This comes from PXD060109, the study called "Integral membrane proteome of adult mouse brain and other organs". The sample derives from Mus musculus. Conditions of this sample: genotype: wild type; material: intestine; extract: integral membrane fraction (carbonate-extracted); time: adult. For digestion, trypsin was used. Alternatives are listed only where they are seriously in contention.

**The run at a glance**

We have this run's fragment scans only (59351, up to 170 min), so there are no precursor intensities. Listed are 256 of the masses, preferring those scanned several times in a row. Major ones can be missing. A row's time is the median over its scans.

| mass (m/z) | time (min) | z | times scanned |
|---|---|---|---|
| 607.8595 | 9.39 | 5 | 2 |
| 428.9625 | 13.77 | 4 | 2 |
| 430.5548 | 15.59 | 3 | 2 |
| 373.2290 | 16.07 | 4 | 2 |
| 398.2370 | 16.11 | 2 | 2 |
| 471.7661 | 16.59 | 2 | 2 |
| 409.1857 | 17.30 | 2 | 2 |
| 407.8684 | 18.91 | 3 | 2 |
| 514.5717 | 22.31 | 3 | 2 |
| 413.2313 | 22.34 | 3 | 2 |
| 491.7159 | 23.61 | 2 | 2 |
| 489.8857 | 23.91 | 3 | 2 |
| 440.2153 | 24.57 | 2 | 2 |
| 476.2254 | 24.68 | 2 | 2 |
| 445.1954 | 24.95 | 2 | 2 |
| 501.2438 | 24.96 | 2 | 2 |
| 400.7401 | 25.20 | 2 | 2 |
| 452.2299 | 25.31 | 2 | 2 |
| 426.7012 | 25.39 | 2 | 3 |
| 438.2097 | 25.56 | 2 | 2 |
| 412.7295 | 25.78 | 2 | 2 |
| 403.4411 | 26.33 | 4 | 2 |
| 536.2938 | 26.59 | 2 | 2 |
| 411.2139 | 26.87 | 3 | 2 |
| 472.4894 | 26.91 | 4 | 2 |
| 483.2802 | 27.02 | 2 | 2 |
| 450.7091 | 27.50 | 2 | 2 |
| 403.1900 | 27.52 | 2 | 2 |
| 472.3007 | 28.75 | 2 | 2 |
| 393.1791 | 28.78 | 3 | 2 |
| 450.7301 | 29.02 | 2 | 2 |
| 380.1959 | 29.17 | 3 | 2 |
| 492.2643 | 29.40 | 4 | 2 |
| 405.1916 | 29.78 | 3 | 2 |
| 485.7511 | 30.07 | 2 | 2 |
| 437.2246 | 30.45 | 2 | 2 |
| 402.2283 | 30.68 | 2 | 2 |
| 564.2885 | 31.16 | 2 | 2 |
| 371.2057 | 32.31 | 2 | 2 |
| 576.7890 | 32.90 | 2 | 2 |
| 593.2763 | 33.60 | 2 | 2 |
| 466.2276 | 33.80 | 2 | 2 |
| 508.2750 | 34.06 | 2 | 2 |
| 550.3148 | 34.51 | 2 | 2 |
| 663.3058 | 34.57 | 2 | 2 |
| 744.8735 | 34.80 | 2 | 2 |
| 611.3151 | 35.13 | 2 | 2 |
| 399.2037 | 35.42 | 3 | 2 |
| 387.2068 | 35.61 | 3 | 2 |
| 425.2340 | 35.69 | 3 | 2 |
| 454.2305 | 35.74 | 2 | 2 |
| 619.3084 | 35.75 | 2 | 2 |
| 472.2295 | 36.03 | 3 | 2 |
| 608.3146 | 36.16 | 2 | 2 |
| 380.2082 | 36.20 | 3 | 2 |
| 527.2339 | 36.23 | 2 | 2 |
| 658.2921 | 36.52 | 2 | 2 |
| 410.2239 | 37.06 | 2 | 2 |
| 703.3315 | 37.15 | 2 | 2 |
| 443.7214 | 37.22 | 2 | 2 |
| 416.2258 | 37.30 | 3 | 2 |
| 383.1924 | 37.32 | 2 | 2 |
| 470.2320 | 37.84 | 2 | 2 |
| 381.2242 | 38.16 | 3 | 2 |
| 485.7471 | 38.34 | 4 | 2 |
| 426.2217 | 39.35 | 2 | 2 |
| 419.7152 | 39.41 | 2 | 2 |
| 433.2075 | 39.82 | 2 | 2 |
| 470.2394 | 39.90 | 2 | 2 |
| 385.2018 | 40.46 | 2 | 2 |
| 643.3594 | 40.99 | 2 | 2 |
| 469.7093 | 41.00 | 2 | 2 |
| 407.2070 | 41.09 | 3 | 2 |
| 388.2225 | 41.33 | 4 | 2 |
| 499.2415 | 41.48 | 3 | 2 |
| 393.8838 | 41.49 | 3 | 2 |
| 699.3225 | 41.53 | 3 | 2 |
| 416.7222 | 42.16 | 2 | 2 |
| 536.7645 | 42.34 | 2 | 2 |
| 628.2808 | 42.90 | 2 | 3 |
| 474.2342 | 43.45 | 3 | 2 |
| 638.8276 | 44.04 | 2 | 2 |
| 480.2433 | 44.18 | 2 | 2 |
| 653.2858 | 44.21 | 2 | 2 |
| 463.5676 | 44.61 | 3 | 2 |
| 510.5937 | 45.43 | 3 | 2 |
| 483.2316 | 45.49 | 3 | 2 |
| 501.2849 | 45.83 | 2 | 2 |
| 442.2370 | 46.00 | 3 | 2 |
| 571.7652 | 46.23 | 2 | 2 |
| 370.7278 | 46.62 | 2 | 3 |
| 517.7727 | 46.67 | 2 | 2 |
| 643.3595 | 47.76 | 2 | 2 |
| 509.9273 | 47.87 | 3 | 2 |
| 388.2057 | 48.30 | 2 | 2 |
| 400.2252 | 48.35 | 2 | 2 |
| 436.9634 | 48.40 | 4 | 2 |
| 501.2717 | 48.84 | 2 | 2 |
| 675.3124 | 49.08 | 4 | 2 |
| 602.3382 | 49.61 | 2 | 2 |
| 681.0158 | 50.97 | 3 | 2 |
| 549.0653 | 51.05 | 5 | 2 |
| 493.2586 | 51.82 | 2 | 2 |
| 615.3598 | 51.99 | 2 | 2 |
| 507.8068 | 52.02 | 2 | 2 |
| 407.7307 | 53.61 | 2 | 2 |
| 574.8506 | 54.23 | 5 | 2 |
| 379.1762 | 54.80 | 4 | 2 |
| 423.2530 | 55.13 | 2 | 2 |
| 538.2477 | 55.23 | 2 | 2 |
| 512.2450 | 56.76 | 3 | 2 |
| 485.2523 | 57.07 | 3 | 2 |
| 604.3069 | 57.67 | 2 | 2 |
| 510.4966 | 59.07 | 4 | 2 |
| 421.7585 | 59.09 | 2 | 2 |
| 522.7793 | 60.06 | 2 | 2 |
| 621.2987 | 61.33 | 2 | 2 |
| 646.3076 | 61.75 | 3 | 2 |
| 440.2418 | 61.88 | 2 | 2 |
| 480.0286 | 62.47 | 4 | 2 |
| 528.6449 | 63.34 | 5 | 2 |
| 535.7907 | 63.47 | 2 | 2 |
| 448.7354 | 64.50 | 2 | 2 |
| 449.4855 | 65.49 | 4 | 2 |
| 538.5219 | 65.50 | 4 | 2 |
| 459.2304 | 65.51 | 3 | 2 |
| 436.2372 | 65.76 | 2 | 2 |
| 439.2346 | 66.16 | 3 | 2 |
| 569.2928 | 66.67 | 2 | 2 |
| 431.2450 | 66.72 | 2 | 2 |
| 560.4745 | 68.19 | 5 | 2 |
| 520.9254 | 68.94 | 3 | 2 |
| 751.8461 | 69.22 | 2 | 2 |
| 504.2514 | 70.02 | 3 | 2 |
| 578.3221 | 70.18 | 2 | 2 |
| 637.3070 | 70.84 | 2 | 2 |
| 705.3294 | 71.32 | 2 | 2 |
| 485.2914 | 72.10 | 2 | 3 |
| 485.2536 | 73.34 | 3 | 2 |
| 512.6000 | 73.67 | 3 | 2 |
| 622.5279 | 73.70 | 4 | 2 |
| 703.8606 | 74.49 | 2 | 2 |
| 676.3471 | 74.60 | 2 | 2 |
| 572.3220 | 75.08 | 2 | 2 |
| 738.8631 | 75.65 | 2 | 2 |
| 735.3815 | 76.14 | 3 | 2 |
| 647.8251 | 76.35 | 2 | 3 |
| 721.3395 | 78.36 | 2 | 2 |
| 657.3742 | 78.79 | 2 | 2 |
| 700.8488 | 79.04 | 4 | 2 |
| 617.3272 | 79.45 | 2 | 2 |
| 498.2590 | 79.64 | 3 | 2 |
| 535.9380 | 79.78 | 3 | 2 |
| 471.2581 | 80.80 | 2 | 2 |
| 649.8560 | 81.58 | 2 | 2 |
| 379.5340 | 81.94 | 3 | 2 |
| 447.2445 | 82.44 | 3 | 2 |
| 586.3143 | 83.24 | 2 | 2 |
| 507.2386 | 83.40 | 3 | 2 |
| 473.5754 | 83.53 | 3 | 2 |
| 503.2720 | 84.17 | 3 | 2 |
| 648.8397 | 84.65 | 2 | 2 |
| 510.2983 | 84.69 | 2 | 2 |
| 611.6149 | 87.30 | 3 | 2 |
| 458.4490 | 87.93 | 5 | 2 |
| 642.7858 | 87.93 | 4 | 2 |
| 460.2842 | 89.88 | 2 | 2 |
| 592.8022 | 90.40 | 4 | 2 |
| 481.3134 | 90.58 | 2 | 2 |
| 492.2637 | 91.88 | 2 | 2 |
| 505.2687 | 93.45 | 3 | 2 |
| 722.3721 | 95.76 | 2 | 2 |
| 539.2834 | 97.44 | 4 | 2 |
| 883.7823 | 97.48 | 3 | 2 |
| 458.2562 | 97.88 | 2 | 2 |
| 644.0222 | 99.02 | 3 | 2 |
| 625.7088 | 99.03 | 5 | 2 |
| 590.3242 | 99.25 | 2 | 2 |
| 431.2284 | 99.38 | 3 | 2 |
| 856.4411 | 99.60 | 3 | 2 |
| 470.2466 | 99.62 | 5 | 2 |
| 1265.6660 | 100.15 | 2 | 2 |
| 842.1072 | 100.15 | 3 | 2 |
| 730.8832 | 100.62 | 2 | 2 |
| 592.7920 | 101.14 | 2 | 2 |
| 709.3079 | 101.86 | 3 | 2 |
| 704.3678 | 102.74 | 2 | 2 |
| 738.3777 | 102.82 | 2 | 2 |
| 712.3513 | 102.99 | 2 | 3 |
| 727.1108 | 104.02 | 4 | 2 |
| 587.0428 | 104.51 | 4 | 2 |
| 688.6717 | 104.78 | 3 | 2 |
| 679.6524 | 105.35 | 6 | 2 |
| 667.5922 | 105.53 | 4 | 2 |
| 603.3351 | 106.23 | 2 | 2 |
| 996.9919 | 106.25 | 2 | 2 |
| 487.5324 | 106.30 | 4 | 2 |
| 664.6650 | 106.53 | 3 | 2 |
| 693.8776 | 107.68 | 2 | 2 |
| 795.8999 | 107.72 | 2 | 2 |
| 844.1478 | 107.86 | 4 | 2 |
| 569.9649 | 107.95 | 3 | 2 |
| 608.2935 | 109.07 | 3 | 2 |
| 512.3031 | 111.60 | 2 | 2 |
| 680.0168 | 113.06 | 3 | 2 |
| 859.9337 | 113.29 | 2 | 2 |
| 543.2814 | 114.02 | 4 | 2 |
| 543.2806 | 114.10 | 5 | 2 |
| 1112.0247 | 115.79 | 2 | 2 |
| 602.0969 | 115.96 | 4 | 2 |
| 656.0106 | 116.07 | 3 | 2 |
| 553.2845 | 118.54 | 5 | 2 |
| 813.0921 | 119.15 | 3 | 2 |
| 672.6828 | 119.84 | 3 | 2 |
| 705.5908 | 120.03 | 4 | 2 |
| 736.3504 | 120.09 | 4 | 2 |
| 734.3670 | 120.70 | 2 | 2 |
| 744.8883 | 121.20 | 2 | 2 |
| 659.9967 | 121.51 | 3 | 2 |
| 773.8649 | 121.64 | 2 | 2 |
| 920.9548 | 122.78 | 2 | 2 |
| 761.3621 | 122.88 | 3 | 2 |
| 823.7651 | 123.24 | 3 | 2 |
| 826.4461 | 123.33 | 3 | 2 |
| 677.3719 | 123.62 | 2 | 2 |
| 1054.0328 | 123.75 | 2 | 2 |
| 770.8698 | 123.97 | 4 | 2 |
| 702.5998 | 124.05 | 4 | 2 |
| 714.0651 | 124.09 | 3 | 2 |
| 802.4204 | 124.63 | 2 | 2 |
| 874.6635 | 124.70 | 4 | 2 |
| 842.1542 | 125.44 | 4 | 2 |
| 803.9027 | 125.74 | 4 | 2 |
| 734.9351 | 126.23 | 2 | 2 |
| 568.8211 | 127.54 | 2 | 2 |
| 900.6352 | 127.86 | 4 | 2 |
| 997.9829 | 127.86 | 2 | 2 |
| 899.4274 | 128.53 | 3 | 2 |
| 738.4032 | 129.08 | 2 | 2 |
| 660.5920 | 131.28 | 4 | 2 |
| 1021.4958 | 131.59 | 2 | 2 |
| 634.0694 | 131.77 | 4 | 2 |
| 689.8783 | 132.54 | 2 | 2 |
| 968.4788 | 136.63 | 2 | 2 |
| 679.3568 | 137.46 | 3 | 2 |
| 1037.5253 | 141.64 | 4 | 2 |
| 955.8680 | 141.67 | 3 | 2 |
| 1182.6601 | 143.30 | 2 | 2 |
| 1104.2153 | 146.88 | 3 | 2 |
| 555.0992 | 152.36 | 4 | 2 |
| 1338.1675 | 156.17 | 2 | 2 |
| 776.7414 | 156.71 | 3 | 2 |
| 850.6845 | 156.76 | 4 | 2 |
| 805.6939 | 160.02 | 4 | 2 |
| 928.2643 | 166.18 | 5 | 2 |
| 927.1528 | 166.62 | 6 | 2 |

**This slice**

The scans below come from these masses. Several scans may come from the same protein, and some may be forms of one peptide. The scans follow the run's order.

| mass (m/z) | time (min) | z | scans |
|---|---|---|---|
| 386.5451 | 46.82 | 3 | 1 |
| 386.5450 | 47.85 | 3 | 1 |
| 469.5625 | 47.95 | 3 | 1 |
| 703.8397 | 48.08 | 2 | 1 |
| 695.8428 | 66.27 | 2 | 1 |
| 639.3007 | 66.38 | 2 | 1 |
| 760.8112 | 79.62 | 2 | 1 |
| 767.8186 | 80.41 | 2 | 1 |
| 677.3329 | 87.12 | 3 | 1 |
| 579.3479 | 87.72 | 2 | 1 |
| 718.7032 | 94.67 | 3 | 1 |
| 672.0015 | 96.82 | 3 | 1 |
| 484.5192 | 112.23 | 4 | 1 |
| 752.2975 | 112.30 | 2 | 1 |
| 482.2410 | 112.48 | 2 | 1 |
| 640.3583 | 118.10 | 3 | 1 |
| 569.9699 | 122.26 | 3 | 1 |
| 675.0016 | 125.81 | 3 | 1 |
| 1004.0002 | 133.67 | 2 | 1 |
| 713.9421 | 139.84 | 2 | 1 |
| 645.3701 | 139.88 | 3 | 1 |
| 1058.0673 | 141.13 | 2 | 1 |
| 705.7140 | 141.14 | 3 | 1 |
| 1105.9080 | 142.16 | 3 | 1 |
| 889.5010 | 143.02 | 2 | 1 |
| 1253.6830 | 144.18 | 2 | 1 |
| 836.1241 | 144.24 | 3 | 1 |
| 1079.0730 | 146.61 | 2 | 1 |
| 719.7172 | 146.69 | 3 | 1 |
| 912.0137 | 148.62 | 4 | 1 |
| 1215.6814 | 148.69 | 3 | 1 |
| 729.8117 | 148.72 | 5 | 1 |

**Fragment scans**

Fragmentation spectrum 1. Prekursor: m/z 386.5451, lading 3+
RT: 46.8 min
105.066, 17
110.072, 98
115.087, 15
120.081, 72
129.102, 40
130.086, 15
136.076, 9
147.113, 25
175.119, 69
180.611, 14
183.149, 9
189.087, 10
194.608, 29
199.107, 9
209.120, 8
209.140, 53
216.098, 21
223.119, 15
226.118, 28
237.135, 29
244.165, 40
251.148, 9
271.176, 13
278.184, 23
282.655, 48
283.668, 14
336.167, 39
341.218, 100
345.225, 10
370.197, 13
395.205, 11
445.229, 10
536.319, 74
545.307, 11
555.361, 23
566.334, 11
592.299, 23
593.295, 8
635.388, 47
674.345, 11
Ranked matches:
#1 HLHGFPQPPK, 99%
Labelled peaks: H immonium = 110.072, F immonium = 120.081, y1-H2O = 129.102, y1-NH3 = 130.086, y1 = 147.113, b3 2+ = 194.608, b4 2+ = 223.119, int. PQ = 226.118, y2 = 244.165, b2 = 251.148, y5 2+ = 283.668, y3 = 341.218, b3-H2O = 370.197, b4 = 445.229, y5 = 566.334, b5 = 592.299

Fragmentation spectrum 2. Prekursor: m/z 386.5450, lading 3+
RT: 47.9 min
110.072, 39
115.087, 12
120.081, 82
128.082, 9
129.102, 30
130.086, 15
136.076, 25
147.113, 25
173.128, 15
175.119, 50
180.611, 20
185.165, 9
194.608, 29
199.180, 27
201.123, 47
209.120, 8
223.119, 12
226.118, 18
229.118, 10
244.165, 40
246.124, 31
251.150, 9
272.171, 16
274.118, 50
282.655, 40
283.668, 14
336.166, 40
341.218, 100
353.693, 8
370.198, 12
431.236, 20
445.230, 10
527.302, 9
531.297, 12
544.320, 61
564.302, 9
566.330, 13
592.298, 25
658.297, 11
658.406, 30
The same precursor as scan 1. The peaks in common include scan 1's b4, b4 2+, b5, y1, y2, y3, y5 and y5 2+.
Ranked matches:
#1 HLHGFPQPPK, 99%
Labelled peaks: H immonium = 110.072, F immonium = 120.081, y1-H2O = 129.102, y1-NH3 = 130.086, y1 = 147.113, b3 2+ = 194.608, b4 2+ = 223.119, int. PQ = 226.118, y2 = 244.165, b2 = 251.150, y5 2+ = 283.668, y3 = 341.218, b3-H2O = 370.198, b4 = 445.230, a5 = 564.302, y5 = 566.330, b5 = 592.298

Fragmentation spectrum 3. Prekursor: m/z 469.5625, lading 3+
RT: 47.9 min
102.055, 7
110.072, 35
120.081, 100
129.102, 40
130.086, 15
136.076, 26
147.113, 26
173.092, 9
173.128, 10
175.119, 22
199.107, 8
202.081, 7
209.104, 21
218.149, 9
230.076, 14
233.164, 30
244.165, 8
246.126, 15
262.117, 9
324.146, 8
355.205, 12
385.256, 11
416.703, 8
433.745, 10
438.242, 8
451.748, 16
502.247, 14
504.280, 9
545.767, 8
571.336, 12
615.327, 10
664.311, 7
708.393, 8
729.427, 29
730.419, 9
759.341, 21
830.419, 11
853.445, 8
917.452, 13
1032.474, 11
Ranked matches:
#1 IFNDSTNIM[Oxidation]HAK, 99%
Labelled peaks: H immonium = 110.072, F immonium = 120.081, y1-H2O = 129.102, y1-NH3 = 130.086, y1 = 147.113, int. ND-CO = 202.081, int. HA = 209.104, y2 = 218.149, int. ND = 230.076, a2 = 233.164, int. FN = 262.117, y3 = 355.205, y4 = 502.247, y5 = 615.327, y7 = 830.419, y8 = 917.452, y9 = 1032.474

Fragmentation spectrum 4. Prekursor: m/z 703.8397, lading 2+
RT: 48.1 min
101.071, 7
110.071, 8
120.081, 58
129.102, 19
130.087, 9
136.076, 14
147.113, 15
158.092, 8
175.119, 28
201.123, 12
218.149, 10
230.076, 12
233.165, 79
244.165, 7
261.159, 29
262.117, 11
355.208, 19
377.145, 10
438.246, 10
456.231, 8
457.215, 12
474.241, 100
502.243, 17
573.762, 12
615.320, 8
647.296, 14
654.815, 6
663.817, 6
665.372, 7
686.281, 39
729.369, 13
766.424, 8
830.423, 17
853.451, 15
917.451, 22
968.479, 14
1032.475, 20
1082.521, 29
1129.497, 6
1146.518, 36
Same neutral mass as scan 3, at another charge and at about the same time. The peaks in common include that scan's y1, y2, y3, y4, y7, y8 and y9.
Ranked matches:
#1 IFNDSTNIM[Oxidation]HAK, 99%
Labelled peaks: H immonium = 110.071, F immonium = 120.081, y1-H2O = 129.102, y1-NH3 = 130.087, y1 = 147.113, y2-NH3 = 201.123, y2 = 218.149, int. ND = 230.076, a2 = 233.165, b2 = 261.159, int. FN = 262.117, y3 = 355.208, int. FND = 377.145, y4-CH4SO = 438.246, y4 = 502.243, y10 2+ = 573.762, y11 2+ = 647.296, y6-CH4SO = 665.372, y6 = 729.369, y7-CH4SO = 766.424, y7 = 830.423, y8-CH4SO = 853.451, y8 = 917.451, y9-CH4SO = 968.479, y9 = 1032.475, y10-CH4SO = 1082.521, y10-NH3 = 1129.497, y10 = 1146.518

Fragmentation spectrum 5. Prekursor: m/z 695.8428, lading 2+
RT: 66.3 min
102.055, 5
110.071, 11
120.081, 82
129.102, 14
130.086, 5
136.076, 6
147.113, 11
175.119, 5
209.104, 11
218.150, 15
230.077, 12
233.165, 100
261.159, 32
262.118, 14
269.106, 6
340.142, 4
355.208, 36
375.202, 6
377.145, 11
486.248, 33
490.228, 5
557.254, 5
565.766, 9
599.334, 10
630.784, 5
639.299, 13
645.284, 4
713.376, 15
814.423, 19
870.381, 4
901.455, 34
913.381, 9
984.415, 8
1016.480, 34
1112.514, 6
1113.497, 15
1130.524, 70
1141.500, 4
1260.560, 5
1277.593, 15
Compared with scan 4, this peptide measures about 15.99 Da lighter. Shared peaks include that scan's b2, y1, y2 and y3. Moved by the same mass: scan 4's y4 to 486.248, y6 to 713.376, y7 to 814.423, y8 to 901.455, y9 to 1016.480.
Ranked matches:
#1 IFNDSTNIMHAK, 99%
Labelled peaks: H immonium = 110.071, F immonium = 120.081, y1-H2O = 129.102, y1-NH3 = 130.086, y1 = 147.113, int. HA = 209.104, y2 = 218.150, int. ND = 230.077, a2 = 233.165, b2 = 261.159, int. FN = 262.118, int. MH = 269.106, int. MHA = 340.142, y3 = 355.208, b3 = 375.202, int. FND = 377.145, y4 = 486.248, b4 = 490.228, y10-NH3 2+ = 557.254, y10 2+ = 565.766, y5 = 599.334, y11-NH3 2+ = 630.784, y11 2+ = 639.299, y6 = 713.376, y7 = 814.423, y8 = 901.455, y9 = 1016.480, y10-H2O = 1112.514, y10-NH3 = 1113.497, y10 = 1130.524, y11-NH3 = 1260.560, y11 = 1277.593

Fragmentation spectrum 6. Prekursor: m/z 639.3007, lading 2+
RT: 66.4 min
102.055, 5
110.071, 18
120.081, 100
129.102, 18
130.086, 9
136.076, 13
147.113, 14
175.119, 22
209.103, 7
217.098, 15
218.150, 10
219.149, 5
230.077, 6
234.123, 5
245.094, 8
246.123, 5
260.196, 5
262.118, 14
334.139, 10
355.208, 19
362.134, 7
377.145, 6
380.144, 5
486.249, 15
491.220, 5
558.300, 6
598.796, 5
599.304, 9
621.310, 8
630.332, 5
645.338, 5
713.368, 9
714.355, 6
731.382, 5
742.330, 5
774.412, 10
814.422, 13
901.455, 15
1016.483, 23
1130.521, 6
Against scan 5, the neutral mass is about 113.08 Da lighter. Recurring here: that scan's y2, y3, y4, y6, y7, y8, y9 and y10. Shifted by that mass: scan 5's b3 to 262.118 (b2 here), b4 to 377.145 (b3 here).
Ranked matches:
#1 FNDSTNIMHAK, 99%
Labelled peaks: H immonium = 110.071, F immonium = 120.081, y1-H2O = 129.102, y1-NH3 = 130.086, y1 = 147.113, int. HA = 209.103, y2 = 218.150, int. ND = 230.077, a2 = 234.123, b2-NH3 = 245.094, b2 = 262.118, y3 = 355.208, b3 = 377.145, y4 = 486.249, y6 = 713.368, y7 = 814.422, y8 = 901.455, y9 = 1016.483, y10 = 1130.521

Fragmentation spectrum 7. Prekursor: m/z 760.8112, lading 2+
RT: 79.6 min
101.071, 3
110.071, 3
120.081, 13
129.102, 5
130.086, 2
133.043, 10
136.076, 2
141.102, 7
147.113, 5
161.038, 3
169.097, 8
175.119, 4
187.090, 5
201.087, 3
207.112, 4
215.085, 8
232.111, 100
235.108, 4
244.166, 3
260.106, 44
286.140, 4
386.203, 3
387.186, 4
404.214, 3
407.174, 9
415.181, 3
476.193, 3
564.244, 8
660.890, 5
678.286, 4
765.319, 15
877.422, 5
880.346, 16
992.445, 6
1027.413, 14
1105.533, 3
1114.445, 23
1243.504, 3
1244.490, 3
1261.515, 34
Ranked matches:
#1 C[Carbamidomethyl]VFSFDSNC[Carbamidomethyl]QEK, 99%
Labelled peaks: Q immonium = 101.071, F immonium = 120.081, y1-H2O = 129.102, y1-NH3 = 130.086, a1 = 133.043, y1 = 147.113, int. FS-CO = 207.112, a2 = 232.111, int. FS = 235.108, b2 = 260.106, y3-H2O = 386.203, y3-NH3 = 387.186, y3 = 404.214, b3 = 407.174, b4-H2O = 476.193, y4 = 564.244, y5 = 678.286, y6 = 765.319, y7 = 880.346, y8 = 1027.413, y9 = 1114.445, y10-H2O = 1243.504, y10-NH3 = 1244.490, y10 = 1261.515

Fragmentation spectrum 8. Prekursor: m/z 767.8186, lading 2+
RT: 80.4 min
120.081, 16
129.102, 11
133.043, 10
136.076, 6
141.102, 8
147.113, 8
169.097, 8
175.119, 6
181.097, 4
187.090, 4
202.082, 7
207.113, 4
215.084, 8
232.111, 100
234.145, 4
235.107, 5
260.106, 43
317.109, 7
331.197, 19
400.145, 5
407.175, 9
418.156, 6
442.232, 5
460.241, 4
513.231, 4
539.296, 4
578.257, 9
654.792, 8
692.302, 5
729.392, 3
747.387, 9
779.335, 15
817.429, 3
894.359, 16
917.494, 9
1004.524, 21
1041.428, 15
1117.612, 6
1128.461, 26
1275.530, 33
Against scan 7, the neutral mass is about 14.01 Da heavier. Recurring here: scan 7's b2, b3 and y1. Moved by the same mass: that scan's y4 to 578.257, y5 to 692.302, y6 to 779.335, y7 to 894.359, y8 to 1041.428.
Ranked matches:
#1 C[Carbamidomethyl]VFSFDSNC[Propionamide]QEK, 70%
Labelled peaks: F immonium = 120.081, y1-H2O = 129.102, a1 = 133.043, y1 = 147.113, int. SN = 202.082, int. FS-CO = 207.113, a2 = 232.111, int. FS = 235.107, b2 = 260.106, int. DSN = 317.109, b3 = 407.175, y4 = 578.257, y5 = 692.302, y6 = 779.335, y7 = 894.359, y8 = 1041.428, y9 = 1128.461, y10 = 1275.530

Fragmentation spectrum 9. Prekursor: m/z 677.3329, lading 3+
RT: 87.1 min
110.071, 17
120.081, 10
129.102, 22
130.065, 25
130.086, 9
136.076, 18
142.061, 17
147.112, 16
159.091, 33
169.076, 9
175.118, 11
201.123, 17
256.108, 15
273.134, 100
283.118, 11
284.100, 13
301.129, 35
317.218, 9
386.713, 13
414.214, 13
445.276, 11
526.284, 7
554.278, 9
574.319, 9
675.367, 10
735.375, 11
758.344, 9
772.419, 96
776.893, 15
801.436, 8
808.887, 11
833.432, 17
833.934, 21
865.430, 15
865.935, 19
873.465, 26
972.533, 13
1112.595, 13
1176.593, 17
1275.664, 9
Ranked matches:
#1 NWLM[Oxidation]GHVGM[Oxidation]VTPTEQGLK, 99%
Labelled peaks: H immonium = 110.071, y1-H2O = 129.102, y1-NH3 = 130.086, y1 = 147.112, W immonium = 159.091, int. VT = 201.123, a2 = 273.134, b2-H2O = 283.118, b2-NH3 = 284.100, b2 = 301.129, y3 = 317.218, y7 2+ = 386.713, b3 = 414.214, y4 = 445.276, y5 = 574.319, y6 = 675.367, y14 2+ = 735.375, y7 = 772.419, y15-CH4SO 2+ = 776.893, y15 2+ = 808.887, y16-CH4SO 2+ = 833.432, y16-CH4SO 2+ isotope = 833.934, y16 2+ = 865.430, y16 2+ isotope = 865.935, y8 = 873.465, y9 = 972.533, y11-CH4SO = 1112.595, y11 = 1176.593, y12 = 1275.664

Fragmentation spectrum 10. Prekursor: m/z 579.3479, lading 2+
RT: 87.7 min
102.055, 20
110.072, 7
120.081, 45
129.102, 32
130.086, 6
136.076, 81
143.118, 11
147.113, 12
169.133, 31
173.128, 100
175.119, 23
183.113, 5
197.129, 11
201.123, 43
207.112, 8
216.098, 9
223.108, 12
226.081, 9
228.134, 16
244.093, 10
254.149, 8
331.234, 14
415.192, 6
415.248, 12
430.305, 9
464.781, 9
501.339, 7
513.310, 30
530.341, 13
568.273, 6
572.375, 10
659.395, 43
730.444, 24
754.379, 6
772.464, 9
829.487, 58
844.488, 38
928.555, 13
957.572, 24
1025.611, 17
Ranked matches:
#1 SILNASAAVALK, 99%
Labelled peaks: y1-H2O = 129.102, y1-NH3 = 130.086, y1 = 147.113, a2 = 173.128, b2-H2O = 183.113, b2 = 201.123, y3 = 331.234, y4 = 430.305, y5 = 501.339, y6 = 572.375, y8 = 730.444, y9 = 844.488, y10 = 957.572
Likely co-fragmented peptide: VKEFYSYENEPVGIENLKR [z=4] - y1 = 175.119, y4 = 530.341, b6 = 754.379, y6 = 772.464, y7 = 829.487, y8 = 928.555, y9 = 1025.611

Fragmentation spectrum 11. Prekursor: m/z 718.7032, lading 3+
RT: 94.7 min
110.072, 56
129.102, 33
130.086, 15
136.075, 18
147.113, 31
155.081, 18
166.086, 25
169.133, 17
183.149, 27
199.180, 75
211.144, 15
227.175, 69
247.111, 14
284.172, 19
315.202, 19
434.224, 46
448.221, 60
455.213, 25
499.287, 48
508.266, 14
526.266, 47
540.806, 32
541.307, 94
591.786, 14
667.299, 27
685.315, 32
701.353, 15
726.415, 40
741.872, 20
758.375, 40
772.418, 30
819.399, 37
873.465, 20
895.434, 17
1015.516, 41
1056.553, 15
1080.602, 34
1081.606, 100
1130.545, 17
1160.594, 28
Compared with scan 9, this peptide measures about 124.11 Da heavier. Shared peaks include scan 9's y1, y7 and y8.
Ranked matches:
#1 RNWLMGHVGMVTPTEQGLK, 99%
Labelled peaks: H immonium = 110.072, y1-H2O = 129.102, y1-NH3 = 130.086, y1 = 147.113, b7 2+ = 448.221, b9 2+ = 526.266, b10 2+ = 591.786, b5 = 701.353, b6 = 758.375, y7 = 772.418, y8 = 873.465, b7 = 895.434, y11 = 1160.594
Likely co-fragmented peptide: LLEPGSLGGIPSPAK [z=2] - b2 = 227.175, y3 = 315.202, y5 = 499.287, y8 = 726.415, y12 = 1080.602

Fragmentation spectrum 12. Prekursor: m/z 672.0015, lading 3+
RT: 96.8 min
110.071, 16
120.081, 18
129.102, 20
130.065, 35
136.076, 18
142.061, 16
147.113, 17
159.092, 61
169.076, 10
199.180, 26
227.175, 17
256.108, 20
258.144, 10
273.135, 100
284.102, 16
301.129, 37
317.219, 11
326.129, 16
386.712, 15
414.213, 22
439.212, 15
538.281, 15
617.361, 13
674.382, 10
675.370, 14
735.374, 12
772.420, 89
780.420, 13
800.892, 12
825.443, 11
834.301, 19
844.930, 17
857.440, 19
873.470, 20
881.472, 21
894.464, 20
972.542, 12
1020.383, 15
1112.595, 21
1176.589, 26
Against scan 9, this peptide measures about 15.99 Da lighter. Shared peaks include scan 9's y3, y6, y7, y7 2+, y8, y9, y11 and y14 2+. Shifted by that mass, divided by the ion's charge: that scan's y15 2+ to 800.892, y16 2+ to 857.440.
Ranked matches:
#1 NWLMGHVGM[Oxidation]VTPTEQGLK, 99%
Labelled peaks: H immonium = 110.071, y1-H2O = 129.102, y1 = 147.113, W immonium = 159.092, a2 = 273.135, b2-NH3 = 284.102, b2 = 301.129, y3 = 317.219, int. MGH = 326.129, y7 2+ = 386.712, b3 = 414.213, b8-H2O 2+ = 439.212, y6 = 675.370, y14 2+ = 735.374, y7 = 772.420, y15 2+ = 800.892, y16-CH4SO 2+ = 825.443, y16 2+ = 857.440, y8 = 873.470, y9 = 972.542, y11-CH4SO = 1112.595, y11 = 1176.589

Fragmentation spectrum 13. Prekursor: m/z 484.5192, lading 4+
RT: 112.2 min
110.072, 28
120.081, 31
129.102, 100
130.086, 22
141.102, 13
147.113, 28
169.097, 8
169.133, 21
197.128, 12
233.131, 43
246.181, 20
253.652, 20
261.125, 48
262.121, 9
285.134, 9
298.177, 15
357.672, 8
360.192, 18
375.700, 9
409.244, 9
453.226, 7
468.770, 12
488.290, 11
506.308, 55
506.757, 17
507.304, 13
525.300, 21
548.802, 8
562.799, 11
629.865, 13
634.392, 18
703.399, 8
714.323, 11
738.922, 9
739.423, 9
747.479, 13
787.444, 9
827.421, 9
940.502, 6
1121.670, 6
Ranked matches:
#1 M[Oxidation]LTPAFHFNILKPYVK, 99%
Labelled peaks: H immonium = 110.072, F immonium = 120.081, y1-H2O = 129.102, y1-NH3 = 130.086, int. PA-CO = 141.102, y1 = 147.113, int. PA = 169.097, b2-CH4SO = 197.128, a2 = 233.131, y2 = 246.181, y4 2+ = 253.652, b2 = 261.125, int. FH = 285.134, b3-CH4SO = 298.177, int. PYV = 360.192, y3 = 409.244, int. PAFH = 453.226, y4-H2O = 488.290, y13 3+ = 525.300, y10 2+ = 629.865, y5 = 634.392, y11 2+ = 703.399, y12 2+ = 738.922, y12 2+ isotope = 739.423, y6 = 747.479, y13 2+ = 787.444, y9 = 1121.670

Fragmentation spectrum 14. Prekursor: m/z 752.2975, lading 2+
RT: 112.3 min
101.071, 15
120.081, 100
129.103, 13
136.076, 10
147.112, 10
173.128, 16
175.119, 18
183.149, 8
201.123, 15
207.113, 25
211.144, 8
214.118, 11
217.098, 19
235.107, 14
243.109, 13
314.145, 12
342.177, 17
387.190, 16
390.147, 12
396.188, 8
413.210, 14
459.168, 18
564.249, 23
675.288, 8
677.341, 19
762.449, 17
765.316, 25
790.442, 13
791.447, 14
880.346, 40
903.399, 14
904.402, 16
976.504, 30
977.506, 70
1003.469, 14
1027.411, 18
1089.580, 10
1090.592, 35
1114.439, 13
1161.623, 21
Compared with scan 7, the neutral mass is about 17.03 Da lighter. The peaks in common include scan 7's y1, y6, y7, y8 and y9. Shifted by that mass: scan 7's b3 to 390.147.
Ranked matches:
#1 C[Pyro-carbamidomethyl]VFSFDSNC[Carbamidomethyl]QEK, 70%
Labelled peaks: Q immonium = 101.071, F immonium = 120.081, y1-H2O = 129.103, y1 = 147.112, y3-NH3 = 387.190, b3 = 390.147, b4-H2O = 459.168, y6 = 765.316, y7 = 880.346, y8 = 1027.411, y9 = 1114.439

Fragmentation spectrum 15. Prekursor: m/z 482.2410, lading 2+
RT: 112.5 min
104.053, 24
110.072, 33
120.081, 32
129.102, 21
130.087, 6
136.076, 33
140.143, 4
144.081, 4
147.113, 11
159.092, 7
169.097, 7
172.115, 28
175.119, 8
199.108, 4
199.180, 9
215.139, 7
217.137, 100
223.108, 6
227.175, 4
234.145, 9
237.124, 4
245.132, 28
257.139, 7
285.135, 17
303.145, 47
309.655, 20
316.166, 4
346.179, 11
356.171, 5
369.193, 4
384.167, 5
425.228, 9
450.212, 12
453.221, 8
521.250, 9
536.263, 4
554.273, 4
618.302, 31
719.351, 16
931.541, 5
Ranked matches:
#1 MLTPAFHF, 99%
Labelled peaks: M immonium = 104.053, H immonium = 110.072, F immonium = 120.081, int. PA = 169.097, int. TP = 199.108, int. LT = 215.139, a2 = 217.137, b2 = 245.132, y2-H2O = 285.135, y2 = 303.145, y5 2+ = 309.655, int. PAF = 316.166, b3 = 346.179, int. AFH = 356.171, y3 = 450.212, int. PAFH = 453.221, y4 = 521.250, y5 = 618.302, y6 = 719.351

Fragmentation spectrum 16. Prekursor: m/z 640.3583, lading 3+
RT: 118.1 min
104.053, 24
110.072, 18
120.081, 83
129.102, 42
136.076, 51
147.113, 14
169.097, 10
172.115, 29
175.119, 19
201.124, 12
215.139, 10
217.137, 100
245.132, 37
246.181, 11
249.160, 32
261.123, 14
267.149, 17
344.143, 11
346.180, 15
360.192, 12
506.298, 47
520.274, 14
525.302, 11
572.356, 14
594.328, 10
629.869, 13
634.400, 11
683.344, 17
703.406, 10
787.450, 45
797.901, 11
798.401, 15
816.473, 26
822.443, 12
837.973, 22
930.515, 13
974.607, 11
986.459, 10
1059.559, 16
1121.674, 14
Against scan 13, the neutral mass is about 15.99 Da lighter. The peaks in common include scan 13's y1, y2, y9, y10 2+, y11 2+, y13 2+ and y13 3+. Moved by the same mass: that scan's b2 to 245.132.
Ranked matches:
#1 MLTPAFHFNILKPYVK, 99%
Labelled peaks: M immonium = 104.053, H immonium = 110.072, F immonium = 120.081, y1-H2O = 129.102, Y immonium = 136.076, y1 = 147.113, int. PA = 169.097, int. LT = 215.139, a2 = 217.137, b2 = 245.132, y2 = 246.181, int. PY = 261.123, b3 = 346.180, int. PYV = 360.192, y4 = 506.298, y13 3+ = 525.302, y10 2+ = 629.869, y11 2+ = 703.406, y13 2+ = 787.450, b7 = 798.401, y14 2+ = 837.973, y8 = 974.607, y9 = 1121.674

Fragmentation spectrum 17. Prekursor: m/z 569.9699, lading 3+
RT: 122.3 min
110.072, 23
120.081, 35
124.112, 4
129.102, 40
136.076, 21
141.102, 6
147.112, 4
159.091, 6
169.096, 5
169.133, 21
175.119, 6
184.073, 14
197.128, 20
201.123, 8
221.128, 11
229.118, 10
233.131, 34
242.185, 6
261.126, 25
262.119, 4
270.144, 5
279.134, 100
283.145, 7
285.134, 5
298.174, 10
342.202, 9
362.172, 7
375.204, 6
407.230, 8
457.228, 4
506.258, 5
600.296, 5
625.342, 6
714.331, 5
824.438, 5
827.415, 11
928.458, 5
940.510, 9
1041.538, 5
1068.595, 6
Ranked matches:
#1 M[Oxidation]LTPAFHFNILKPY, 45%
Labelled peaks: H immonium = 110.072, F immonium = 120.081, Y immonium = 136.076, int. PA-CO = 141.102, int. PA = 169.096, b2-CH4SO = 197.128, a2 = 233.131, int. LK = 242.185, b2 = 261.126, int. FN = 262.119, int. TPA = 270.144, y2 = 279.134, int. FH = 285.134, b3-CH4SO = 298.174, b3 = 362.172, int. FNI = 375.204, y3 = 407.230, int. PAFHF = 600.296, y10 2+ = 625.342, int. PAFHFN = 714.331

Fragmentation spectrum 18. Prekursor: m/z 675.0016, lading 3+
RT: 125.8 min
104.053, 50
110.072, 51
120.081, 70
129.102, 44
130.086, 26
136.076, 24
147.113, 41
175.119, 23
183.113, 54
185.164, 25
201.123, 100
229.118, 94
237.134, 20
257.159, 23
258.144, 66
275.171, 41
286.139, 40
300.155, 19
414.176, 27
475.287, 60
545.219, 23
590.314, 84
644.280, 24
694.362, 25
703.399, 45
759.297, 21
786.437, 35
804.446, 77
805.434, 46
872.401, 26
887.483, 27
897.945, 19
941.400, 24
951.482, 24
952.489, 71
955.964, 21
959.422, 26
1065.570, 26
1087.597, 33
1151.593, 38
Ranked matches:
#1 LDMFEHVSLM[Oxidation]TLDSLQK, 99%
Labelled peaks: M immonium = 104.053, H immonium = 110.072, F immonium = 120.081, y1-H2O = 129.102, y1-NH3 = 130.086, y1 = 147.113, a2 = 201.123, b2 = 229.118, int. HV = 237.134, y2-H2O = 257.159, y2-NH3 = 258.144, y2 = 275.171, int. FEH = 414.176, y4 = 475.287, int. MFEH = 545.219, y5 = 590.314, y12 2+ = 694.362, y6 = 703.399, y7-H2O = 786.437, y7 = 804.446, b7 = 872.401, y8-CH4SO = 887.483, y15 2+ = 897.945, y8 = 951.482, b8 = 959.422, y10-CH4SO = 1087.597, y10 = 1151.593

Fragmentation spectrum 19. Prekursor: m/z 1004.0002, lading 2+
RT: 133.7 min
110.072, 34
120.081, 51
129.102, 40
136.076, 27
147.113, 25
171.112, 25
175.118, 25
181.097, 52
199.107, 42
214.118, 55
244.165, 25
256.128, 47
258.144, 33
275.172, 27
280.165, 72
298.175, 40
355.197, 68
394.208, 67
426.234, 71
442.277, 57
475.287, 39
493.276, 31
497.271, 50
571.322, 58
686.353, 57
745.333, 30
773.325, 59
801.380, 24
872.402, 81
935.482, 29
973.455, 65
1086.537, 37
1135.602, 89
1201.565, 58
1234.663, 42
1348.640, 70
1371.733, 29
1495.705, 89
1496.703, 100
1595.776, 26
Relative to scan 18, the neutral mass is about 16.00 Da lighter. Recurring here: scan 18's b7, y1, y2 and y4. Shifted by that mass: that scan's y8 to 935.482, y10 to 1135.602.
Ranked matches:
#1 LDMFEHVSLMTLDSLQK, 90%
Labelled peaks: H immonium = 110.072, F immonium = 120.081, y1-H2O = 129.102, y1 = 147.113, y2-NH3 = 258.144, y2 = 275.172, y4 = 475.287, a6 = 745.333, b6 = 773.325, b14-H2O 2+ = 801.380, b7 = 872.402, y8 = 935.482, y10 = 1135.602, y11 = 1234.663, y12 = 1371.733
Likely co-fragmented peptide: VNPTVFFDITADDEPLGR [z=2] - y1 = 175.118, b2 = 214.118, y4 = 442.277, y5 = 571.322, y9 = 973.455, y10 = 1086.537, y11 = 1201.565, y12 = 1348.640, y13 = 1495.705

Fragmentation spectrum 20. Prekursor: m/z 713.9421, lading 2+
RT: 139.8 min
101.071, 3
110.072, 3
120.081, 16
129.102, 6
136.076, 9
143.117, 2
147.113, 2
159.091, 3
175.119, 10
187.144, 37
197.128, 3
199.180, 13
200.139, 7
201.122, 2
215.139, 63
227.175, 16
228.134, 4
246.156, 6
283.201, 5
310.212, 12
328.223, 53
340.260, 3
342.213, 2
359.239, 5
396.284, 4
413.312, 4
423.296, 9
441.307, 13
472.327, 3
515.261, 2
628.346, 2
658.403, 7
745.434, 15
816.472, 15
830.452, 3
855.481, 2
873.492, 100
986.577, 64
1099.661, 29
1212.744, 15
Ranked matches:
#1 TLLLLGASWILAR, 99%
Labelled peaks: W immonium = 159.091, y1 = 175.119, a2 = 187.144, b2-H2O = 197.128, int. LL-CO = 199.180, b2 = 215.139, int. LL = 227.175, y2 = 246.156, b3-H2O = 310.212, b3 = 328.223, int. LLL = 340.260, y3-NH3 = 342.213, y3 = 359.239, a4 = 413.312, b4-H2O = 423.296, b4 = 441.307, y4 = 472.327, y5 = 658.403, y6 = 745.434, y7 = 816.472, y8-H2O = 855.481, y8 = 873.492, y9 = 986.577, y10 = 1099.661, y11 = 1212.744

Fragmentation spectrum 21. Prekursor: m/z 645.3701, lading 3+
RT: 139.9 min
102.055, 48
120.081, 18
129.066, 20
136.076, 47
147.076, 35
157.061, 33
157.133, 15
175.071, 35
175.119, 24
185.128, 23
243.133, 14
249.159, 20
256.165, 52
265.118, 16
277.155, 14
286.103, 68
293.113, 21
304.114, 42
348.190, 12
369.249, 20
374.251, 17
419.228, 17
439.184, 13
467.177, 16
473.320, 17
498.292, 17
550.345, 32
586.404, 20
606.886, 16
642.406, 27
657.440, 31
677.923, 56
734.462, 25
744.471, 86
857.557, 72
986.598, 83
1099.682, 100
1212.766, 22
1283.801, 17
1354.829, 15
Ranked matches:
#1 SSEYIAAILELSALVAKR, 99%
Labelled peaks: E immonium = 102.055, Y immonium = 136.076, a2 = 147.076, b2-H2O = 157.061, int. IA-CO = 157.133, b2 = 175.071, y1 = 175.119, int. IA = 185.128, int. LE = 243.133, int. YI-CO = 249.159, int. IAA = 256.165, int. EY-CO = 265.118, int. YI = 277.155, b3-H2O = 286.103, int. EY = 293.113, b3 = 304.114, int. YIA = 348.190, int. IAAI = 369.249, y3 = 374.251, int. YIAA = 419.228, a4 = 439.184, b4 = 467.177, y4 = 473.320, y10 2+ = 550.345, y5 = 586.404, y11 2+ = 606.886, y12 2+ = 642.406, y6 = 657.440, y13 2+ = 677.923, y14 2+ = 734.462, y7 = 744.471, y8 = 857.557, y9 = 986.598, y10 = 1099.682, y11 = 1212.766, y12 = 1283.801, y13 = 1354.829

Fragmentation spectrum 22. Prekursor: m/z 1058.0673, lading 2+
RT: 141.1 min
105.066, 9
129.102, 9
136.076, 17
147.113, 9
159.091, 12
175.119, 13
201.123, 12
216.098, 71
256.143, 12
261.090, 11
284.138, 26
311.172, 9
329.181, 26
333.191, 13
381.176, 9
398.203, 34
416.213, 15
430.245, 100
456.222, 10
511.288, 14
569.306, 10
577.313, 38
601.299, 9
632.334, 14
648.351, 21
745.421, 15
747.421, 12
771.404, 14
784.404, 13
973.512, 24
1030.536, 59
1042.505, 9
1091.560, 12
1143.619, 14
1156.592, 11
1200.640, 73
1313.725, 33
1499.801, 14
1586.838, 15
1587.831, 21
Ranked matches:
#1 SQLSLSWLGLGPEVAFPWK, 99%
Labelled peaks: y1-H2O = 129.102, y1 = 147.113, W immonium = 159.091, int. LS = 201.123, b2 = 216.098, int. PW-CO = 256.143, int. PW = 284.138, b3-H2O = 311.172, b3 = 329.181, y2 = 333.191, b4-H2O = 398.203, b4 = 416.213, y3 = 430.245, b5-H2O = 511.288, y4 = 577.313, y5 = 648.351, y6 = 747.421, b7-H2O = 784.404, y8 = 973.512, y9 = 1030.536, y10 = 1143.619, y11 = 1200.640, y12 = 1313.725, y13 = 1499.801, y14 = 1586.838, y14 isotope = 1587.831

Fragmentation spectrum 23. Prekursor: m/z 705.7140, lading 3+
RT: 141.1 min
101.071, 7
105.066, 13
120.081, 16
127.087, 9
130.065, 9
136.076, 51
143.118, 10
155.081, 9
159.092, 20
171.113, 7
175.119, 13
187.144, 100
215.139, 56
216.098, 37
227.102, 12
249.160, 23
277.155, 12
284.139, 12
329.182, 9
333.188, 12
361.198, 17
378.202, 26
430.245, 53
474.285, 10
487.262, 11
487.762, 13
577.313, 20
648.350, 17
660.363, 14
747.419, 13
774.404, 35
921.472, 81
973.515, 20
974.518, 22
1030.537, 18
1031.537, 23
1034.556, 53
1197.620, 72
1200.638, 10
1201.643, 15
The same neutral mass as scan 22, in a different charge state and at about the same time. Shared peaks include scan 22's b3, y3, y4, y5, y6, y8, y9 and y11.
Ranked matches:
#1 SQLSLSWLGLGPEVAFPWK, 99%
Labelled peaks: Q immonium = 101.071, F immonium = 120.081, W immonium = 159.092, b2 = 216.098, b3 = 329.182, y3 = 430.245, y8 2+ = 487.262, y8 2+ isotope = 487.762, y4 = 577.313, y5 = 648.350, y6 = 747.419, y8 = 973.515, y8 isotope = 974.518, y9 = 1030.537, y9 isotope = 1031.537, y11 = 1200.638

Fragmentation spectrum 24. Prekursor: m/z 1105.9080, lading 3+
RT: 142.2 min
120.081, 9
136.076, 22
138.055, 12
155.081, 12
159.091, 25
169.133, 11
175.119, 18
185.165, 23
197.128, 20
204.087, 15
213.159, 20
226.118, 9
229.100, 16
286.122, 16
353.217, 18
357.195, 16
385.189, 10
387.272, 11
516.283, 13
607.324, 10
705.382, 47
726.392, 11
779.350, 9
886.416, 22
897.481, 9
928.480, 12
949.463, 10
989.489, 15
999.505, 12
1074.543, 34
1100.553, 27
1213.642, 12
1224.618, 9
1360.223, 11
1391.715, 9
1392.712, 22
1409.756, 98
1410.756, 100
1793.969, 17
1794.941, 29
Ranked matches:
#1 LVGTYPQGFLM[Oxidation]WIGPMVPVITLC[Carbamidomethyl]HSDIVR, 90%
Labelled peaks: F immonium = 120.081, Y immonium = 136.076, int. GP = 155.081, W immonium = 159.091, int. VP-CO = 169.133, y1 = 175.119, a2 = 185.165, int. VP = 197.128, b2 = 213.159, int. PQ = 226.118, int. PM = 229.100, int. GPM = 286.122, b4-H2O = 353.217, int. WIG = 357.195, int. GPMV = 385.189, y3 = 387.272, b5-H2O = 516.283, y10 2+ = 607.324, y12 2+ = 705.382, y6 = 726.392, y7 = 886.416, y16 2+ = 897.481, y8 = 999.505, y9 = 1100.553, y10 = 1213.642, y24 2+ = 1391.715, y12-NH3 = 1392.712, y12 = 1409.756, y12 isotope = 1410.756

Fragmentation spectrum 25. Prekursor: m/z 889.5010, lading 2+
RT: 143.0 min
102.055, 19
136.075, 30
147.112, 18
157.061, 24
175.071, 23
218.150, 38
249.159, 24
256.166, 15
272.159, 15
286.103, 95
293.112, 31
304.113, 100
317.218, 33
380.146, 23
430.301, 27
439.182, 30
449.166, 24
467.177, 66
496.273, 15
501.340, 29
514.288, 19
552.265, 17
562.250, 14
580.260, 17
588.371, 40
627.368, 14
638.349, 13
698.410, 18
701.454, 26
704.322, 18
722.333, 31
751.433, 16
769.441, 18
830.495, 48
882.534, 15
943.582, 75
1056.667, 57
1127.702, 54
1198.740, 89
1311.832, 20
Compared with scan 21, this peptide measures about 156.10 Da lighter. Shared peaks include scan 21's b2, b3 and b4. Moved by the same mass: scan 21's y3 to 218.150 (y2 here), y4 to 317.218 (y3 here), y5 to 430.301 (y4 here), y6 to 501.340 (y5 here), y7 to 588.371 (y6 here).
Ranked matches:
#1 SSEYIAAILELSALVAK, 99%
Labelled peaks: E immonium = 102.055, Y immonium = 136.075, y1 = 147.112, b2-H2O = 157.061, b2 = 175.071, y2 = 218.150, int. IAA = 256.166, int. LSA = 272.159, b3-H2O = 286.103, int. EY = 293.112, b3 = 304.113, y3 = 317.218, int. SEY = 380.146, y4 = 430.301, a4 = 439.182, b4-H2O = 449.166, b4 = 467.177, y5 = 501.340, a5 = 552.265, b5-H2O = 562.250, b5 = 580.260, y6 = 588.371, y7 = 701.454, b7-H2O = 704.322, b7 = 722.333, y8 = 830.495, y9 = 943.582, y10 = 1056.667, y11 = 1127.702, y12 = 1198.740, y13 = 1311.832

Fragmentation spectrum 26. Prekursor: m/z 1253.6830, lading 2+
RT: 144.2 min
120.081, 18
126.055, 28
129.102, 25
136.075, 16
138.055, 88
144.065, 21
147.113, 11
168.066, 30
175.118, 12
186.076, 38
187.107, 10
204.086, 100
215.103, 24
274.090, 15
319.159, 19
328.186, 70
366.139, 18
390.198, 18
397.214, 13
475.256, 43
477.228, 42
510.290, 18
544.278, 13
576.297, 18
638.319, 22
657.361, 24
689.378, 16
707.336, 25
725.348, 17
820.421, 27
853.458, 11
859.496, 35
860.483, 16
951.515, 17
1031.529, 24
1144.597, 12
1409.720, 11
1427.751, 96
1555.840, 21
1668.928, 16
Ranked matches:
#1 DVIFYSILKPWLGDGLLVSAGDK, 99%
Labelled peaks: F immonium = 120.081, y1-H2O = 129.102, Y immonium = 136.075, y1 = 147.113, a2 = 187.107, b2 = 215.103, y3 = 319.159, b3 = 328.186, y4 = 390.198, b4 = 475.256, y5 = 477.228, y6 = 576.297, b5 = 638.319, y7 = 689.378, b6-H2O = 707.336, b6 = 725.348, b7-H2O = 820.421, y9 = 859.496, b8 = 951.515, y11 = 1031.529, y14-H2O = 1409.720, y14 = 1427.751, y15 = 1555.840, y16 = 1668.928

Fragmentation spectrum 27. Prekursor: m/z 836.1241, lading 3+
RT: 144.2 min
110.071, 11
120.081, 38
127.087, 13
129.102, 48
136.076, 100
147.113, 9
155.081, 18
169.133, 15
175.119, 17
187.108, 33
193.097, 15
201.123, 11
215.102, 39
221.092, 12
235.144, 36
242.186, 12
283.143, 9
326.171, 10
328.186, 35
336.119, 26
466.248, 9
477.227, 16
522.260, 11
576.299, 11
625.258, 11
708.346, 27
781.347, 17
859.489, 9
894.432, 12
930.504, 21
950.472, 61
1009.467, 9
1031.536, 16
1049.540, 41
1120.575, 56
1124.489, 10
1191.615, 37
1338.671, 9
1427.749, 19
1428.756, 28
The same neutral mass as scan 26, in a different charge state and at about the same time. Recurring here: that scan's b2, b3, y1, y5, y6, y9, y11 and y14.
Ranked matches:
#1 DVIFYSILKPWLGDGLLVSAGDK, 90%
Labelled peaks: F immonium = 120.081, y1-H2O = 129.102, Y immonium = 136.076, y1 = 147.113, a2 = 187.108, b2 = 215.102, b3 = 328.186, y5 = 477.227, y6 = 576.299, y9 = 859.489, y11 = 1031.536, y14 = 1427.749, y14 isotope = 1428.756

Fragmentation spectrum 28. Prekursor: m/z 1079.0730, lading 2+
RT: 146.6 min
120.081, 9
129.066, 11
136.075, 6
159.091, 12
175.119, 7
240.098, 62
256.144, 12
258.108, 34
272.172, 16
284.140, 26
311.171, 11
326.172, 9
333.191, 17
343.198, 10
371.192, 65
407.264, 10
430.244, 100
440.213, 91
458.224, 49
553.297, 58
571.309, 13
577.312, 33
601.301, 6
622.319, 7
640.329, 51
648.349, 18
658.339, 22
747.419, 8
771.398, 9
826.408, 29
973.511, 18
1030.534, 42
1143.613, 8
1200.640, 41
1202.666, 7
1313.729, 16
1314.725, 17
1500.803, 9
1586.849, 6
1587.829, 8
Compared with scan 23, this peptide measures about 42.01 Da heavier. The peaks in common include that scan's y3, y4, y5, y6, y8, y9 and y11. Moved by the same mass: that scan's b2 to 258.108, b3 to 371.192.
Ranked matches:
#1 [Acetyl]-SQLSLSWLGLGPEVAFPWK, 99%
Labelled peaks: F immonium = 120.081, W immonium = 159.091, b2-H2O = 240.098, int. PW-CO = 256.144, b2 = 258.108, int. PW = 284.140, int. PEV = 326.172, y2 = 333.191, a3 = 343.198, b3 = 371.192, y3 = 430.244, b4-H2O = 440.213, b4 = 458.224, b5-H2O = 553.297, b5 = 571.309, y4 = 577.312, b6-H2O = 640.329, y5 = 648.349, b6 = 658.339, y6 = 747.419, b7-H2O = 826.408, y8 = 973.511, y9 = 1030.534, y10 = 1143.613, y11 = 1200.640, y12 = 1313.729, y12 isotope = 1314.725

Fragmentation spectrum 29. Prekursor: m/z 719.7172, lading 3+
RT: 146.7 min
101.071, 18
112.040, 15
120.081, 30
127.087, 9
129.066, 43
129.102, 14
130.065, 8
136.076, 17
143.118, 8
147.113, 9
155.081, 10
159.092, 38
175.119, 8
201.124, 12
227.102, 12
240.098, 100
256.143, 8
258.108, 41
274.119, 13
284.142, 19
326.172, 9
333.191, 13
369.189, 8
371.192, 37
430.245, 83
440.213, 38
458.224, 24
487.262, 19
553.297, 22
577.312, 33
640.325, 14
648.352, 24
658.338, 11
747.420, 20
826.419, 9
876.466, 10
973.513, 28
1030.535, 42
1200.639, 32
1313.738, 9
The same neutral mass as scan 28, at another charge and at about the same time. Shared peaks include that scan's y2, y3, y4, y5, y6, y8, y9 and y11.
Ranked matches:
#1 [Acetyl]-SQLSLSWLGLGPEVAFPWK, 99%
Labelled peaks: Q immonium = 101.071, F immonium = 120.081, int. GP-CO = 127.087, y1-H2O = 129.102, y1 = 147.113, int. GP = 155.081, W immonium = 159.092, int. LS = 201.124, int. PE = 227.102, b2-H2O = 240.098, b2 = 258.108, int. SW = 274.119, int. PEV = 326.172, y2 = 333.191, b3 = 371.192, y3 = 430.245, b4-H2O = 440.213, b4 = 458.224, y8 2+ = 487.262, b5-H2O = 553.297, y4 = 577.312, b6-H2O = 640.325, y5 = 648.352, b6 = 658.338, y6 = 747.420, y7 = 876.466, y8 = 973.513, y9 = 1030.535, y11 = 1200.639

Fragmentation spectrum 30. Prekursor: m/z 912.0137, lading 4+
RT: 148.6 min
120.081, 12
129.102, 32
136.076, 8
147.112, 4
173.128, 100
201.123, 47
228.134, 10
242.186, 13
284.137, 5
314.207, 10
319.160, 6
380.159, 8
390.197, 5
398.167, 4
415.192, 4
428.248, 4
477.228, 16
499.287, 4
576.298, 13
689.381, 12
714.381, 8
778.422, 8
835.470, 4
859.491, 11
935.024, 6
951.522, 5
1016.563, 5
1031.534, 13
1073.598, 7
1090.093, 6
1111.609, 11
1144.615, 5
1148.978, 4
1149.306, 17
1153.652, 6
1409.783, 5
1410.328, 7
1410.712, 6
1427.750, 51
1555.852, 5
Compared with scan 26, this peptide measures about 1138.67 Da heavier. The peaks in common include scan 26's y4, y5, y6, y7, y9, y11, y14 and y15.
Ranked matches:
#1 SILNASAAVALKDVIFYSILKPWLGDGLLVSAGDK, 99%
Labelled peaks: F immonium = 120.081, y1-H2O = 129.102, Y immonium = 136.076, y1 = 147.112, a2 = 173.128, b2 = 201.123, int. LN = 228.134, int. LK = 242.186, int. PW = 284.137, b3 = 314.207, y3 = 319.160, int. FYS-H2O = 380.159, y4 = 390.197, int. FYS = 398.167, b4 = 428.248, y5 = 477.228, b5 = 499.287, y6 = 576.298, y7 = 689.381, y14 2+ = 714.381, y15 2+ = 778.422, y9 = 859.491, y18 2+ = 935.024, y19 2+ = 1016.563, y11 = 1031.534, y20 2+ = 1090.093, y12 = 1144.615, y33 3+ = 1148.978, y33 3+ isotope = 1149.306, y26 2+ = 1409.783, y14-NH3 = 1410.712, y14 = 1427.750, y15 = 1555.852

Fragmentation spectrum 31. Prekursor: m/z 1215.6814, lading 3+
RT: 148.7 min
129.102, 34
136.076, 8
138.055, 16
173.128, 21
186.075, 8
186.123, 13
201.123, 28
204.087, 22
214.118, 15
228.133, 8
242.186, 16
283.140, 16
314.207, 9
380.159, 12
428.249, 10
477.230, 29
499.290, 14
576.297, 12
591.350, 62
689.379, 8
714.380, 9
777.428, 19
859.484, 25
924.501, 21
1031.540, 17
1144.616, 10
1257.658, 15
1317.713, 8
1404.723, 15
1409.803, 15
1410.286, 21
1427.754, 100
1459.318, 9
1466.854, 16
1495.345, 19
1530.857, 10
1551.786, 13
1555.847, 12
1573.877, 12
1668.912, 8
Same neutral mass as scan 30, in a different charge state and at about the same time. Recurring here: scan 30's y7, y9, y11, y12, y14, y14 2+, y15 and y26 2+.
Ranked matches:
#1 SILNASAAVALKDVIFYSILKPWLGDGLLVSAGDK, 99%
Labelled peaks: y1-H2O = 129.102, Y immonium = 136.076, a2 = 173.128, b2 = 201.123, int. LN = 228.133, int. LK = 242.186, b3 = 314.207, b4 = 428.249, y5 = 477.230, b5 = 499.290, y6 = 576.297, y7 = 689.379, y14 2+ = 714.380, y9 = 859.484, y11 = 1031.540, y12 = 1144.616, y24 2+ = 1317.713, y26 2+ = 1409.803, y14 = 1427.754, y27 2+ = 1459.318, b15 = 1466.854, y15 = 1555.847, y30 2+ = 1573.877, y16 = 1668.912

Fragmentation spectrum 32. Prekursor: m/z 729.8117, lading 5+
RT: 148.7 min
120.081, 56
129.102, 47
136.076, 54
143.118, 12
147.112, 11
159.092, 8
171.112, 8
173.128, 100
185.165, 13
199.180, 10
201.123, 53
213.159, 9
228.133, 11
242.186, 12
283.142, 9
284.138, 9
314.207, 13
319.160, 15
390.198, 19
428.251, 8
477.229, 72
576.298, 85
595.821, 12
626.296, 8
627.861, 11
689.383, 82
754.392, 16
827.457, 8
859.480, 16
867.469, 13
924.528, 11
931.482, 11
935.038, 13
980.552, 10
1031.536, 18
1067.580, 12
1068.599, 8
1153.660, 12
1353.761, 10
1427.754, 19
The same neutral mass as scan 31, at another charge and at about the same time. The peaks in common include that scan's b3, b4, y5, y6, y7, y9, y11 and y14.
Ranked matches:
#1 SILNASAAVALKDVIFYSILKPWLGDGLLVSAGDK, 90%
Labelled peaks: F immonium = 120.081, y1-H2O = 129.102, Y immonium = 136.076, int. AV-CO = 143.118, y1 = 147.112, W immonium = 159.092, int. AV = 171.112, a2 = 173.128, int. VI-CO = 185.165, b2 = 201.123, int. VI = 213.159, int. LN = 228.133, int. LK = 242.186, int. PW = 284.138, b3 = 314.207, y3 = 319.160, y4 = 390.198, b4 = 428.251, y5 = 477.229, y6 = 576.298, int. PWLGDG = 626.296, b13 2+ = 627.861, y7 = 689.383, b9 = 827.457, y9 = 859.480, y18 2+ = 935.038, b19-NH3 2+ = 980.552, y11 = 1031.536, b14 = 1353.761, y14 = 1427.754

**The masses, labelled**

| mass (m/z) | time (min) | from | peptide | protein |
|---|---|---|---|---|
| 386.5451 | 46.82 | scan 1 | HLHGFPQPPK | Cyp4f14 |
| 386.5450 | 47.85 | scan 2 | HLHGFPQPPK | Cyp4f14 |
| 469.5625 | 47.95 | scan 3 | IFNDSTNIM[Oxidation]HAK | Cyp4f14 |
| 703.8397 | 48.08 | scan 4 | IFNDSTNIM[Oxidation]HAK | Cyp4f14 |
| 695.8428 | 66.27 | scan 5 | IFNDSTNIMHAK | Cyp4f14 |
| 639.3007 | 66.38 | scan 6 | FNDSTNIMHAK | Cyp4f14 (or a close relative) |
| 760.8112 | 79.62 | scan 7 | C[Carbamidomethyl]VFSFDSNC[Carbamidomethyl]QEK | Cyp4f14 (or a close relative) |
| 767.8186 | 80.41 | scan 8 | C[Carbamidomethyl]VFSFDSNC[Propionamide]QEK (uncertain) | Cyp4f14 (or a close relative), if the peptide is right |
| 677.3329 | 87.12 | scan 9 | NWLM[Oxidation]GHVGM[Oxidation]VTPTEQGLK | Cyp4f14 |
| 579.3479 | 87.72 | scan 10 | SILNASAAVALK | Cyp4f14 |
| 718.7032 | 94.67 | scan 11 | RNWLMGHVGMVTPTEQGLK | Cyp4f14 |
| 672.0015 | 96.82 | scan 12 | NWLMGHVGM[Oxidation]VTPTEQGLK | Cyp4f14 |
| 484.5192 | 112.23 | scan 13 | M[Oxidation]LTPAFHFNILKPYVK | Cyp4f14 (or a close relative) |
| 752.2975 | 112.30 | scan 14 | C[Pyro-carbamidomethyl]VFSFDSNC[Carbamidomethyl]QEK (uncertain) | Cyp4f14 (or a close relative), if the peptide is right |
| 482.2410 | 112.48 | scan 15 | MLTPAFHF | Cyp4f14 (or a close relative) |
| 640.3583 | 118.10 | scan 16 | MLTPAFHFNILKPYVK | Cyp4f14 (or a close relative) |
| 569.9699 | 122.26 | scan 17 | M[Oxidation]LTPAFHFNILKPY (only a guess) | Cyp4f14 (or a close relative), if the peptide is right |
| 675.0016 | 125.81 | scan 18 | LDMFEHVSLM[Oxidation]TLDSLQK | Cyp4f14 |
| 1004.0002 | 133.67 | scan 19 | LDMFEHVSLMTLDSLQK | Cyp4f14 |
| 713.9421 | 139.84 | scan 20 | TLLLLGASWILAR | Cyp4f14 |
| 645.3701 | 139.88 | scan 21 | SSEYIAAILELSALVAKR | Cyp4f14 |
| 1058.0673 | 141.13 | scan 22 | SQLSLSWLGLGPEVAFPWK | Cyp4f14 |
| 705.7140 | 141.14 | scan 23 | SQLSLSWLGLGPEVAFPWK | Cyp4f14 |
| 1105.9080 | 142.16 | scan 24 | LVGTYPQGFLM[Oxidation]WIGPMVPVITLC[Carbamidomethyl]HSDIVR | Cyp4f14 |
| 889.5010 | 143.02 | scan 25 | SSEYIAAILELSALVAK | Cyp4f14 |
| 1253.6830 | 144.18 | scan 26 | DVIFYSILKPWLGDGLLVSAGDK | Cyp4f14 |
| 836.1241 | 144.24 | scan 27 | DVIFYSILKPWLGDGLLVSAGDK | Cyp4f14 |
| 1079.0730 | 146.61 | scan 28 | [Acetyl]-SQLSLSWLGLGPEVAFPWK | Cyp4f14 |
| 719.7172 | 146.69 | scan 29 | [Acetyl]-SQLSLSWLGLGPEVAFPWK | Cyp4f14 |
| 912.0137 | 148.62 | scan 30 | SILNASAAVALKDVIFYSILKPWLGDGLLVSAGDK | Cyp4f14 |
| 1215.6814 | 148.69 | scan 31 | SILNASAAVALKDVIFYSILKPWLGDGLLVSAGDK | Cyp4f14 |
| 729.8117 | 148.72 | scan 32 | SILNASAAVALKDVIFYSILKPWLGDGLLVSAGDK | Cyp4f14 |

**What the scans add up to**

- Scans 1, 2, 3, 4, 5, 6, 7, 9, 10, 11, 12, 13, 15, 16, 18, 19, 20, 21, 22, 23, 24, 25, 26, 27, 28, 29, 30, 31 and 32: 17 peptides of Leukotriene-B4 omega-hydroxylase 3 (Cyp4f14, Q9EP75). These scans cover residues 2-33, 47-75, 80-143, 150-177 and 189-235 of its 524 residues. 4 of the peptides could also come from a close relative. Scans 8, 14 and 17 may belong here too.